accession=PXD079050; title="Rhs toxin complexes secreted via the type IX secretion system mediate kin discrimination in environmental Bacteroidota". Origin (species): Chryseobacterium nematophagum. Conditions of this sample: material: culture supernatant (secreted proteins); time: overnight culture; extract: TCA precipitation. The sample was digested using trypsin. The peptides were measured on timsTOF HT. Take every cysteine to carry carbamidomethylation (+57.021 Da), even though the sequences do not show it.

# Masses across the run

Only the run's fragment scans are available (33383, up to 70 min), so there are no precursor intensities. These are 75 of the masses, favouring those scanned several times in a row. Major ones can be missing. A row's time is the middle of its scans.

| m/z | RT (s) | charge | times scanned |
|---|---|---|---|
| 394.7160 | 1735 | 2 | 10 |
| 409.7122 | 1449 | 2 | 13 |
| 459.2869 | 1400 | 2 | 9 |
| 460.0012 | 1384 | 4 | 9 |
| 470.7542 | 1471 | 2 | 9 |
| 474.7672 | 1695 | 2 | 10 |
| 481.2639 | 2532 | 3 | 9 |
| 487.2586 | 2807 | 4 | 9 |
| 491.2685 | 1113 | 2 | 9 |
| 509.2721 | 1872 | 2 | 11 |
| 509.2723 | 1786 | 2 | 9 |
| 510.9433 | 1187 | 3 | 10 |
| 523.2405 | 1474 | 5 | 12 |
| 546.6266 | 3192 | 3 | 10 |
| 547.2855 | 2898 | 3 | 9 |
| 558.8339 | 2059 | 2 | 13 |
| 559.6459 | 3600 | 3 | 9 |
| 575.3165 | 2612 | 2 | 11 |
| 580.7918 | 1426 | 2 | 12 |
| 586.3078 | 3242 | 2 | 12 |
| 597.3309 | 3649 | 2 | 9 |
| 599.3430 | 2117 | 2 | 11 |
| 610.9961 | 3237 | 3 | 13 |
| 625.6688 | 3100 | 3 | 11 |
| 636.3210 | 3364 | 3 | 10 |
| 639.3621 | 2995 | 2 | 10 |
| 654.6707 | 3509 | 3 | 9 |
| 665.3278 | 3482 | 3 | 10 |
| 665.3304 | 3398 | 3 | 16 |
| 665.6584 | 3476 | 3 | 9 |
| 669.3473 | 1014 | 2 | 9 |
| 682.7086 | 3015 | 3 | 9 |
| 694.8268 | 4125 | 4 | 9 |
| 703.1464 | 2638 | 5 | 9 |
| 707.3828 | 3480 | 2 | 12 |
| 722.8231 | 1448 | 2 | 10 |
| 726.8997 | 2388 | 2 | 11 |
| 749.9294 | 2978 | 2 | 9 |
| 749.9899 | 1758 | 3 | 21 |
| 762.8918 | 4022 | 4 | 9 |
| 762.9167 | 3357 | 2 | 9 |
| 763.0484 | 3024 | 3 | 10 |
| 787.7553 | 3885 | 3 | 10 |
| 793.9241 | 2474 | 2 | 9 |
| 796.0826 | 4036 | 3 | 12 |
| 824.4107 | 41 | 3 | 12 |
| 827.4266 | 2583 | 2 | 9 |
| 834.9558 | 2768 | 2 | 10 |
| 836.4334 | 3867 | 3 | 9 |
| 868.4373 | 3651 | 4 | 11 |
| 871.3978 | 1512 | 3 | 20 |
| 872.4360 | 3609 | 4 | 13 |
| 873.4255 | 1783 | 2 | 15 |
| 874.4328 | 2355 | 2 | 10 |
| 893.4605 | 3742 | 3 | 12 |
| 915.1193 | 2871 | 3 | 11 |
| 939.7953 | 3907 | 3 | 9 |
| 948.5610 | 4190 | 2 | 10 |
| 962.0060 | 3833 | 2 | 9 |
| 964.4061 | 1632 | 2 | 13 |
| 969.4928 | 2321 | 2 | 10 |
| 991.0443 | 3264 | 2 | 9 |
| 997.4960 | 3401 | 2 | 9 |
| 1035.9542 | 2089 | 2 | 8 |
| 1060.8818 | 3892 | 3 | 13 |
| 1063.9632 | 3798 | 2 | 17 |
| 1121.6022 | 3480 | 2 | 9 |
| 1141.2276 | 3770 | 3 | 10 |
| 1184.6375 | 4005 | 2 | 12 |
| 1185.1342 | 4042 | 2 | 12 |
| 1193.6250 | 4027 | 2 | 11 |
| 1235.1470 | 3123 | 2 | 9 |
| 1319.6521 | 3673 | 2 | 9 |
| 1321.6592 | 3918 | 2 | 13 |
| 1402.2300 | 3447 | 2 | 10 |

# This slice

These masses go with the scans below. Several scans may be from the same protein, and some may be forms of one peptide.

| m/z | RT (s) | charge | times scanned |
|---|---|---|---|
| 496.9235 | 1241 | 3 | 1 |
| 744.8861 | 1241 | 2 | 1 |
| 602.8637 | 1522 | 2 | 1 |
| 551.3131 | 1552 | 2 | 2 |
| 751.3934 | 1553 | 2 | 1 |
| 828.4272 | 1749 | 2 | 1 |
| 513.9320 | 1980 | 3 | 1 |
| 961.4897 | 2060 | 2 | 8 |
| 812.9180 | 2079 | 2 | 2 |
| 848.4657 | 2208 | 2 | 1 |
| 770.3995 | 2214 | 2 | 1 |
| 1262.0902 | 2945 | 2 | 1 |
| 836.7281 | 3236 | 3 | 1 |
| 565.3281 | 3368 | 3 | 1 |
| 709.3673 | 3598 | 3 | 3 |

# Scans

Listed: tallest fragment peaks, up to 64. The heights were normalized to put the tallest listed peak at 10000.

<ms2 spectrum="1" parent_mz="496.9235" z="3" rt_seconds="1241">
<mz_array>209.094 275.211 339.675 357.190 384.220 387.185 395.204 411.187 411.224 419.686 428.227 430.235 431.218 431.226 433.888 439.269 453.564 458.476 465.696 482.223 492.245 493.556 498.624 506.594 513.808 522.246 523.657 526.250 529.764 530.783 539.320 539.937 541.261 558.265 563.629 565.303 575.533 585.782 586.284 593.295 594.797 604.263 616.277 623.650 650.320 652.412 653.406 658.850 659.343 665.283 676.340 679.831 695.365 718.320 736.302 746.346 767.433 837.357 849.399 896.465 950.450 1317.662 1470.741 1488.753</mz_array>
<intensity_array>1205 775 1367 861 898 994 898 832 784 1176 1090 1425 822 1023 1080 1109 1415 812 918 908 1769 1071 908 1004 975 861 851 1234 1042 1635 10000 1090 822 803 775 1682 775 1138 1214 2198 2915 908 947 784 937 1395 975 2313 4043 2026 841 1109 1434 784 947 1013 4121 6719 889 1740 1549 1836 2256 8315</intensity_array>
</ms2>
Best match: TAKEYEDITYKK
Probability correct: 0.99
Protein: 1,4-dihydroxy-2-naphthoyl-CoA synthase (menB, A0A3M7L7V9)
Peak assignments:
275.211,y2+
539.320,y4+
652.412,y5+
767.433,y6+
384.220,y6++
896.465,y7+
594.797,y9++
658.850,y10++
430.235,b4+
593.295,b5+
837.357,b7+
950.450,b8+
526.250,b9++
585.782,y9-H2O++
586.284,y9-NH3++
650.320,y10-NH3++
565.303,a5+
492.245,internal AKEY

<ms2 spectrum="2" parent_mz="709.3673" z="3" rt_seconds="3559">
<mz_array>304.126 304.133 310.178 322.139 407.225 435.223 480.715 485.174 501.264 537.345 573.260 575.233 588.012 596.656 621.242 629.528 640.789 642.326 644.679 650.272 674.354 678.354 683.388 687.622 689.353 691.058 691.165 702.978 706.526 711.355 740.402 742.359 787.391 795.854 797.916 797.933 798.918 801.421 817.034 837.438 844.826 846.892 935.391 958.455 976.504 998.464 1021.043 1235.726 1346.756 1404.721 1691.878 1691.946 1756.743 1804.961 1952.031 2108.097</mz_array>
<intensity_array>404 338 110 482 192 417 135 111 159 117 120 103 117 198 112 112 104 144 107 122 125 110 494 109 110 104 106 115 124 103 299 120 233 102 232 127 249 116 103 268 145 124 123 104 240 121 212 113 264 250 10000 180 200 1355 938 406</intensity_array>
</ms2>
Best match: none found

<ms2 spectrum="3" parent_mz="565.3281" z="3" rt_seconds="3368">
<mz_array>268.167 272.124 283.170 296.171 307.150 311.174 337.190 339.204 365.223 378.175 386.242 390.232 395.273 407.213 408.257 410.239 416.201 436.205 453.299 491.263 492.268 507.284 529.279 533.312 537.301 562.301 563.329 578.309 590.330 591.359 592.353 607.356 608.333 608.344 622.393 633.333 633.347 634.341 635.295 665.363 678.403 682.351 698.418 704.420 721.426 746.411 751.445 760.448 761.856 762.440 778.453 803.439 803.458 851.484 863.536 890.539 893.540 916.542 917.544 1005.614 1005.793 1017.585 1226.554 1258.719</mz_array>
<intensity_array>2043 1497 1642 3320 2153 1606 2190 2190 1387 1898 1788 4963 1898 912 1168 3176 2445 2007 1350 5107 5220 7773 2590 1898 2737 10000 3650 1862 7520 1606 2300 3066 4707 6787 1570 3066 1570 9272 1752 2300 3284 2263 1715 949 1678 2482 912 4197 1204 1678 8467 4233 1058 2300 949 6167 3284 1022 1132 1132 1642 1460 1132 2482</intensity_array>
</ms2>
Best match: AVPPAAVATLGIAALACK
Probability correct: 0.99
Protein: Uncharacterized protein (D1632_12285, A0A3M7L6P7)
Peak assignments:
378.175,y3+
491.263,y4+
562.301,y5+
633.333,y6+
746.411,y7+
803.439,y8+
916.542,y9+
1017.585,y10+
1258.719,y13+
762.440,y16++
268.167,b3+
365.223,b4+
507.284,b6+
778.453,b9+
803.458,y17-NH3++
760.448,b9-H2O+
339.204,internal PAAV
410.239,internal PAAVA
917.544,y9+ 13C

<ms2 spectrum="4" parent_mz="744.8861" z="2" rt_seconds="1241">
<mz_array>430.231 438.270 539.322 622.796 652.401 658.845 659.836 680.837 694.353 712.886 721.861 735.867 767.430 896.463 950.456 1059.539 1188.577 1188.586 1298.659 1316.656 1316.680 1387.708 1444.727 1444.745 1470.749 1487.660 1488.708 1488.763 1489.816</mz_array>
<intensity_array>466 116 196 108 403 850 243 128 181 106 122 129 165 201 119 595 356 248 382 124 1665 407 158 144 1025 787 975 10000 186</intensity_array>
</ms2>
Same neutral mass as scan 1, at another charge and at about the same time. Shared peaks include scan 1's b4+, b8+, y4+, y5+, y6+, y7+ and y10++.
Best match: TAKEYEDITYKK
Probability correct: 0.99
Protein: 1,4-dihydroxy-2-naphthoyl-CoA synthase (menB, A0A3M7L7V9)
Peak assignments:
438.270,y3+
539.322,y4+
652.401,y5+
767.430,y6+
896.463,y7+
1059.539,y8+
1188.577,y9+
1316.680,y10+
658.845,y10++
1387.708,y11+
694.353,y11++
430.231,b4+
950.456,b8+
1298.659,y10-H2O+
735.867,p-H2O++
1488.763,p+

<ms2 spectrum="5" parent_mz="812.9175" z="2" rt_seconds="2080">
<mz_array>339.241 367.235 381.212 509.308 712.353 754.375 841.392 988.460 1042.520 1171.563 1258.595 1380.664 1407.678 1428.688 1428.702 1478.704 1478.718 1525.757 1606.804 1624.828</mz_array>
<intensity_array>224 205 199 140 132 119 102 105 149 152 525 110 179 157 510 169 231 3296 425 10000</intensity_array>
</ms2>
Best match: VPGISEEEFQKYAK
Probability correct: 0.99
Protein: OsmC family peroxiredoxin (D1632_03025, A0A3M7LFJ7)
Peak assignments:
381.212,y3+
509.308,y4+
1042.520,y8+
1171.563,y9+
1258.595,y10+
1428.702,y12+
1525.757,y13+
367.235,b4+
712.353,b7+
841.392,b8+
988.460,b9+
1407.678,b12+
1478.718,b13+
754.375,y13-H2O++
339.241,a4+
1624.828,p+

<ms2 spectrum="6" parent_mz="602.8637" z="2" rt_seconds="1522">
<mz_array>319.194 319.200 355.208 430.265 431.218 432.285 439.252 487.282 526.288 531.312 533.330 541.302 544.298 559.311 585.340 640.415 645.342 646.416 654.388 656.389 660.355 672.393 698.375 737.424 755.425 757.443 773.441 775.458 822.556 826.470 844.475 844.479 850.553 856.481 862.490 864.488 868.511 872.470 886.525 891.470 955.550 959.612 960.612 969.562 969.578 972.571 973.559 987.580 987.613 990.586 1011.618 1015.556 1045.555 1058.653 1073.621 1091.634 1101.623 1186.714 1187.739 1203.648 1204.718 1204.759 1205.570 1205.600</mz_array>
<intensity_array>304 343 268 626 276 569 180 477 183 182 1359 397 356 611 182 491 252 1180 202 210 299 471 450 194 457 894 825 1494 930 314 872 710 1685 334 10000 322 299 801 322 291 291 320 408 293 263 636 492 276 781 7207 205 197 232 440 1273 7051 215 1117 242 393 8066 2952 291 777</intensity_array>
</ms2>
Best match: ITKSELTLTAK
Probability correct: 0.99
Protein: OsmC family peroxiredoxin (D1632_03025, A0A3M7LFJ7)
Peak assignments:
319.200,y3+
432.285,y4+
533.330,y5+
646.416,y6+
775.458,y7+
862.490,y8+
990.586,y9+
1091.634,y10+
430.265,b4+
559.311,b5+
672.393,b6+
773.441,b7+
886.525,b8+
987.580,b9+
757.443,y7-H2O+
844.479,y8-H2O+
972.571,y9-H2O+
973.559,y9-NH3+
487.282,y9-NH3++
1073.621,y10-H2O+
541.302,b5-H2O+
654.388,b6-H2O+
755.425,b7-H2O+
868.511,b8-H2O+
969.562,b9-H2O+
531.312,a5+
1204.718,p+
431.218,internal SELT
Probably mixed in: SRVILAPLHAK (2+, m/z 602.88): y3+ 355.208, b6+ 640.415, b8+ 850.553, b9+ 987.613, b10+ 1058.653

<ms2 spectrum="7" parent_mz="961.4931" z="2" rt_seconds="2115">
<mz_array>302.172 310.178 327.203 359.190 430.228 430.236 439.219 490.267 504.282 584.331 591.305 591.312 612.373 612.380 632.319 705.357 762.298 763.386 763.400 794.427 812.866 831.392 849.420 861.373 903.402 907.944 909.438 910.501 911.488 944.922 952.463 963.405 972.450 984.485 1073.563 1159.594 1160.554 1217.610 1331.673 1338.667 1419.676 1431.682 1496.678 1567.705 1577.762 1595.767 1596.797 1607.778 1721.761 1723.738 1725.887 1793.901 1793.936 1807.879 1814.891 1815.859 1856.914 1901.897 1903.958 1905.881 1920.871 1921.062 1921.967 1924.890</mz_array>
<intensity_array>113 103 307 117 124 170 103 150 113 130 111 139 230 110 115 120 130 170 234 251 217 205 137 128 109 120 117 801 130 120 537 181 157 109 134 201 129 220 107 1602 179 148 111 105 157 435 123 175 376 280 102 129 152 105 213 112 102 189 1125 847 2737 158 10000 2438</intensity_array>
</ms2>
Best match: NLVYTNGSYPSNPSIAPK
Probability correct: 0.90
Protein: Lipoprotein (D1632_07725, A0A3M7LBT5)
Peak assignments:
612.373,y6+
910.501,y9+
1073.563,y10+
1217.610,y12+
1331.673,y13+
1595.767,y15+
327.203,b3+
490.267,b4+
591.312,b5+
705.357,b6+
849.420,b8+
1607.778,b15+
1577.762,y15-H2O+
310.178,b3-NH3+
831.392,b8-H2O+
1921.967,p+

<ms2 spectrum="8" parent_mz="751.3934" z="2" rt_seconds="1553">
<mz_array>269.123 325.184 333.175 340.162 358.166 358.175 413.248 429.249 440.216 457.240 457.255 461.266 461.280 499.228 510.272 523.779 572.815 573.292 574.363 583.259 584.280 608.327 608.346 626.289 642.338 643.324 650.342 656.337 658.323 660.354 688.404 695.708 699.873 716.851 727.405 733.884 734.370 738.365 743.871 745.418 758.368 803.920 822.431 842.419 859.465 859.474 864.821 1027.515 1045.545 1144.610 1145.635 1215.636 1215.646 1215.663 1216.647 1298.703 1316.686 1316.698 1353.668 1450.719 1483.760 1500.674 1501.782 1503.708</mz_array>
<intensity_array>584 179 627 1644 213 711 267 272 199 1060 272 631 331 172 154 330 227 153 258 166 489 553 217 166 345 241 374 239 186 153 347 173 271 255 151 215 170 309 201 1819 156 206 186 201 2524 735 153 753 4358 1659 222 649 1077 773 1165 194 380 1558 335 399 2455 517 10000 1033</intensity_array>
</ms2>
Best match: NATAVWNGNIKEGK
Probability correct: 0.99
Protein: OsmC family peroxiredoxin (D1632_03025, A0A3M7LFJ7)
Peak assignments:
333.175,y3+
461.266,y4+
574.363,y5+
688.404,y6+
745.418,y7+
859.465,y8+
1045.545,y9+
1144.610,y10+
572.815,y10++
1215.646,y11+
608.327,y11++
1316.698,y12+
358.175,b4+
457.240,b5+
643.324,b6+
727.405,y7-H2O+
1027.515,y9-H2O+
1298.703,y12-H2O+
650.342,y12-NH3++
269.123,b3-H2O+
340.162,b4-H2O+
440.216,b5-NH3+
626.289,b6-NH3+
429.249,a5+
1501.782,p+
413.248,internal GNIK
1216.647,y11+ 13C

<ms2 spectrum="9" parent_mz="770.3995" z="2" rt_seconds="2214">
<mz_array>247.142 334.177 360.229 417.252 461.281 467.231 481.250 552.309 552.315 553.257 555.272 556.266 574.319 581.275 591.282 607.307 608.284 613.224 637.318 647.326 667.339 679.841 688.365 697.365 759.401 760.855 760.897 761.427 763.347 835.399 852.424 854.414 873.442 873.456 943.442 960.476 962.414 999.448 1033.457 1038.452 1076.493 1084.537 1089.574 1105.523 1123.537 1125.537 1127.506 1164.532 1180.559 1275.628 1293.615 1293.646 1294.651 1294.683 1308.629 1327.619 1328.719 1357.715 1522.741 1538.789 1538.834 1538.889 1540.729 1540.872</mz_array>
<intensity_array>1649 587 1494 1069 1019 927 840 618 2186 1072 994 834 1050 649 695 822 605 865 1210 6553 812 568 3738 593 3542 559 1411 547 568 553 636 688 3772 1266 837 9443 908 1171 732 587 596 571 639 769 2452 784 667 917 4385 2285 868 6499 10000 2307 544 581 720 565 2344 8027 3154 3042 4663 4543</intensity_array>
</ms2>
Best match: FVLGYSNANNEIAK
Probability correct: 0.99
Protein: Uncharacterized protein (D1632_12285, A0A3M7L6P7)
Peak assignments:
574.319,y5+
688.365,y6+
759.401,y7+
873.442,y8+
960.476,y9+
1123.537,y10+
1180.559,y11+
1293.646,y12+
647.326,y12++
247.142,b2+
360.229,b3+
417.252,b4+
667.339,b6+
852.424,b8+
943.442,y9-NH3+
1105.523,y10-H2O+
1275.628,y12-H2O+
835.399,b8-NH3+
334.177,internal LGY
1294.651,y12+ 13C

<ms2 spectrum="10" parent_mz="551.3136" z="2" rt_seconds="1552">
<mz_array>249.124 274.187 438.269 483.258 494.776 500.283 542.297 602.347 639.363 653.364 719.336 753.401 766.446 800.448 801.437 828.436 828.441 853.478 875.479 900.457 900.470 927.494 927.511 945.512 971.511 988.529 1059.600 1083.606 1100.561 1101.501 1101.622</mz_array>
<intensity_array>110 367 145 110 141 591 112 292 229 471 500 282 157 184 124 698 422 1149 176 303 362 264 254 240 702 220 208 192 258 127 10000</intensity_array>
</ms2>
Best match: IAFNRPEVR
Probability correct: 0.99
Protein: 1,4-dihydroxy-2-naphthoyl-CoA synthase (menB, A0A3M7L7V9)
Peak assignments:
274.187,y2+
500.283,y4+
988.529,y8+
494.776,y8++
602.347,b5+
828.436,b7+
927.511,b8+
483.258,y4-NH3+
639.363,y5-NH3+
753.401,y6-NH3+
900.470,y7-NH3+
971.511,y8-NH3+
542.297,p-H2O++
1101.622,p+

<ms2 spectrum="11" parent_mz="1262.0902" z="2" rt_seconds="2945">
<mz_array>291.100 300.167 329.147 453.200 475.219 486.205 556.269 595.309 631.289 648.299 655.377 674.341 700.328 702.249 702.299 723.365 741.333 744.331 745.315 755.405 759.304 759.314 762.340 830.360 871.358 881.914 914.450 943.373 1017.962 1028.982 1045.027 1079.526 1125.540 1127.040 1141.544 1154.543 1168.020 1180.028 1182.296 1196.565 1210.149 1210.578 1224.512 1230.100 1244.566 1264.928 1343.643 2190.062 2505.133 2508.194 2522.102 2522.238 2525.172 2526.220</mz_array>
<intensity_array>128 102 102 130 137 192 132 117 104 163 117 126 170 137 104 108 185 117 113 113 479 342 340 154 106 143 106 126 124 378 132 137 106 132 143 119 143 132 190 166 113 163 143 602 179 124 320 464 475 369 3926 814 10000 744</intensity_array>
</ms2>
Best match: FADGVGTNPEELLAAAHAGCFTM(+15.99)K
Probability correct: 0.90
Protein: OsmC family peroxiredoxin (D1632_03025, A0A3M7LFJ7)
Peak assignments:
702.299,y5+
759.314,y6+
830.360,y7+
2190.062,y21+
648.299,b7+
762.340,b8+
1343.643,b13+
744.331,b8-H2O+
745.315,b8-NH3+
1180.028,b23-H2O++

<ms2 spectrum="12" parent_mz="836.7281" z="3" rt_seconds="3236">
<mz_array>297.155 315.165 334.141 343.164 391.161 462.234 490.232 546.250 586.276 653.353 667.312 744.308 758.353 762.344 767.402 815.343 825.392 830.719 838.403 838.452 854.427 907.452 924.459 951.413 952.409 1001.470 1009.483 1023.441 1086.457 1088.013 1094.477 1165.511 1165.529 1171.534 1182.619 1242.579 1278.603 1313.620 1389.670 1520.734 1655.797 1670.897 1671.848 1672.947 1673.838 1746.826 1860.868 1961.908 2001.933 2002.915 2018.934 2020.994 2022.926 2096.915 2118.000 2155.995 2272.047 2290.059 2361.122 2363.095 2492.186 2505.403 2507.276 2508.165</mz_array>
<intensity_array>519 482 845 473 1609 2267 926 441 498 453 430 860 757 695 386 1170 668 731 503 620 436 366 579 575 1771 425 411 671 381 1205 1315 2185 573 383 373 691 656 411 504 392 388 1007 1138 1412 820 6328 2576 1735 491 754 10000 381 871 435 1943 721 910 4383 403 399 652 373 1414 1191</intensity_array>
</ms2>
Best match: not identified

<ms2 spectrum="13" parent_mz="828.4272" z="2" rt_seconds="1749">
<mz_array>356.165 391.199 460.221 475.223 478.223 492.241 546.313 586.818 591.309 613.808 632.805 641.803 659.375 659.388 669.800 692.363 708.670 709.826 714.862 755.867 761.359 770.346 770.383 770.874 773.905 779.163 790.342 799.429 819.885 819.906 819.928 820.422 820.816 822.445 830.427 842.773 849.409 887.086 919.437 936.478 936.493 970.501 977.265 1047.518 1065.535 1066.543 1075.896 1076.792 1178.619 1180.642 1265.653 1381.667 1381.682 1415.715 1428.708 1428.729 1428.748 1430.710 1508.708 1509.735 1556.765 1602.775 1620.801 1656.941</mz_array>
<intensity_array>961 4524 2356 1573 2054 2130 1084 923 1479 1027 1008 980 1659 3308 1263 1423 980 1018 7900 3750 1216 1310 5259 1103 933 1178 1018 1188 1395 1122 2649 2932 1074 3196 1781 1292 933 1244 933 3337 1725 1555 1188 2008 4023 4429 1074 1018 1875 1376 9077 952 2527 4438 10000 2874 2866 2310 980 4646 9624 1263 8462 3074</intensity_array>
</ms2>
Best match: VQYSIENYRVEQK
Probability correct: 0.99
Protein: DNA-directed RNA polymerase subunit alpha (rpoA, A0A3M7LGB1)
Peak assignments:
659.388,y5+
822.445,y6+
936.493,y7+
1065.535,y8+
1178.619,y9+
1265.653,y10+
1428.708,y11+
714.862,y11++
1556.765,y12+
391.199,b3+
591.309,b5+
1381.682,b11+
1509.735,b12+
1047.518,y8-H2O+
770.383,y12-NH3++
460.221,b4-H2O+
819.906,p-NH3++
1066.543,y8+ 13C

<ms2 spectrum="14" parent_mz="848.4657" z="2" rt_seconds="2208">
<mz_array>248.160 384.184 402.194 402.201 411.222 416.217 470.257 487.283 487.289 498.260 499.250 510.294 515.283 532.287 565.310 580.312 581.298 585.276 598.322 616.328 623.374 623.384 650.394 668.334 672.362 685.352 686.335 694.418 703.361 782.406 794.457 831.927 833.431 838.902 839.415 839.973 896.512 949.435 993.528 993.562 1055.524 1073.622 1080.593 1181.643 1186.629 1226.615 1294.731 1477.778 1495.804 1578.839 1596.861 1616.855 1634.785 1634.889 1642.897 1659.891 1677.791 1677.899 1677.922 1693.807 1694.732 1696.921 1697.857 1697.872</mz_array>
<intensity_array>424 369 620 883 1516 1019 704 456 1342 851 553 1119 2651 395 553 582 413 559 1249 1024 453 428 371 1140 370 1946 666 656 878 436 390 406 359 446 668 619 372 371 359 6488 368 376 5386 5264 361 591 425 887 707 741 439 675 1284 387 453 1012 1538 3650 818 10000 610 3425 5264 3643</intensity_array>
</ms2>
Best match: VTSNLTSPTTAIVYTK
Probability correct: 0.99
Protein: YD repeat-containing protein (D1632_03155, A0A3M7LHF2)
Peak assignments:
248.160,y2+
411.222,y3+
510.294,y4+
623.374,y5+
694.418,y6+
896.512,y8+
993.562,y9+
1080.593,y10+
1181.643,y11+
1294.731,y12+
1495.804,y14+
1596.861,y15+
402.201,b4+
515.283,b5+
616.328,b6+
703.361,b7+
1186.629,b12+
532.287,y10-NH3++
1477.778,y14-H2O+
1578.839,y15-H2O+
384.184,b4-H2O+
498.260,b5-NH3+
598.322,b6-H2O+
685.352,b7-H2O+
686.335,b7-NH3+
782.406,b8-H2O+
1055.524,b11-H2O+
487.289,a5+
416.217,internal TSNL

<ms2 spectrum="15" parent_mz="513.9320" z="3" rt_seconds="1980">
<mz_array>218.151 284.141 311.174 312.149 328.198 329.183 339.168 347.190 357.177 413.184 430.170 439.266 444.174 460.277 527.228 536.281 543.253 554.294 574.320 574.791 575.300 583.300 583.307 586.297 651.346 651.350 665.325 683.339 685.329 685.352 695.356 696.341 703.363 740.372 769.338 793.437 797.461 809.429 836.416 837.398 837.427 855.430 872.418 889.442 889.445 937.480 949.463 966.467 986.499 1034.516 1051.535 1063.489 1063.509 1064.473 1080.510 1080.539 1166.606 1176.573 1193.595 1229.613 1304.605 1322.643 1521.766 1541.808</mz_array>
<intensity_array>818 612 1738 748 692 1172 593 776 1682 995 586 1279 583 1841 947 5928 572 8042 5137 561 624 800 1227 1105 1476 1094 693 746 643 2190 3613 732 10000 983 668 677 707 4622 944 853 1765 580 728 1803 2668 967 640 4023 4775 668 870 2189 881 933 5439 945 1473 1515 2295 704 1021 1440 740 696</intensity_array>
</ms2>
Best match: FVLGYSNANNEIAK
Probability correct: 0.60
Protein: Uncharacterized protein (D1632_12285, A0A3M7L6P7), if the peptide is right
Peak assignments:
218.151,y2+
460.277,y4+
574.320,y5+
966.467,b9+
1080.510,b10+
1322.643,b12+
855.430,y8-H2O+
1063.489,b10-NH3+
339.168,internal NEI-H2O
357.177,internal NEI

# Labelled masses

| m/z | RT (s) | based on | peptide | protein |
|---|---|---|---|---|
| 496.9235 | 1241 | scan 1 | TAKEYEDITYKK | menB |
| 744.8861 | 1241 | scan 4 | TAKEYEDITYKK | menB |
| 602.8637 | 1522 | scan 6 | ITKSELTLTAK | OsmC family peroxiredoxin (A0A3M7LFJ7) |
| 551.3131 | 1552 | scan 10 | IAFNRPEVR | menB |
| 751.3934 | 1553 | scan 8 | NATAVWNGNIKEGK | OsmC family peroxiredoxin (A0A3M7LFJ7) |
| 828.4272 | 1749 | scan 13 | VQYSIENYRVEQK | rpoA |
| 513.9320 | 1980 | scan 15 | FVLGYSNANNEIAK (uncertain) | Uncharacterized protein (A0A3M7L6P7), if the peptide is right |
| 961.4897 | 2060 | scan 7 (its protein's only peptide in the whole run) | NLVYTNGSYPSNPSIAPK | Lipoprotein (A0A3M7LBT5) (rests on one peptide) |
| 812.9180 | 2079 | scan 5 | VPGISEEEFQKYAK | OsmC family peroxiredoxin (A0A3M7LFJ7) |
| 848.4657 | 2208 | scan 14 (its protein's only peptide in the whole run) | VTSNLTSPTTAIVYTK | YD repeat-containing protein (A0A3M7LHF2) (rests on one peptide) |
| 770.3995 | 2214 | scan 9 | FVLGYSNANNEIAK | Uncharacterized protein (A0A3M7L6P7) |
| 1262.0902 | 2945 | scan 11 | FADGVGTNPEELLAAAHAGCFTM(+15.99)K | OsmC family peroxiredoxin (A0A3M7LFJ7) |
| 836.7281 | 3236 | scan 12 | unknown | - |
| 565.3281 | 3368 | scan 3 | AVPPAAVATLGIAALACK | Uncharacterized protein (A0A3M7L6P7) |
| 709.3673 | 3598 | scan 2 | unknown | - |

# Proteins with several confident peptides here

- Scans 1, 4 and 10: 2 peptides of 1,4-dihydroxy-2-naphthoyl-CoA synthase (menB, A0A3M7L7V9). These scans cover residues 6-17 and 24-32 of its 278 residues.
- Scans 3 and 9: 2 peptides of Uncharacterized protein (D1632_12285, A0A3M7L6P7). These scans cover residues 54-85 of its 100 residues. Scan 15 may belong here too.
- Scans 5, 6, 8 and 11: 4 peptides of OsmC family peroxiredoxin (D1632_03025, A0A3M7LFJ7). These scans cover residues 4-17, 38-61 and 91-115 of its 138 residues.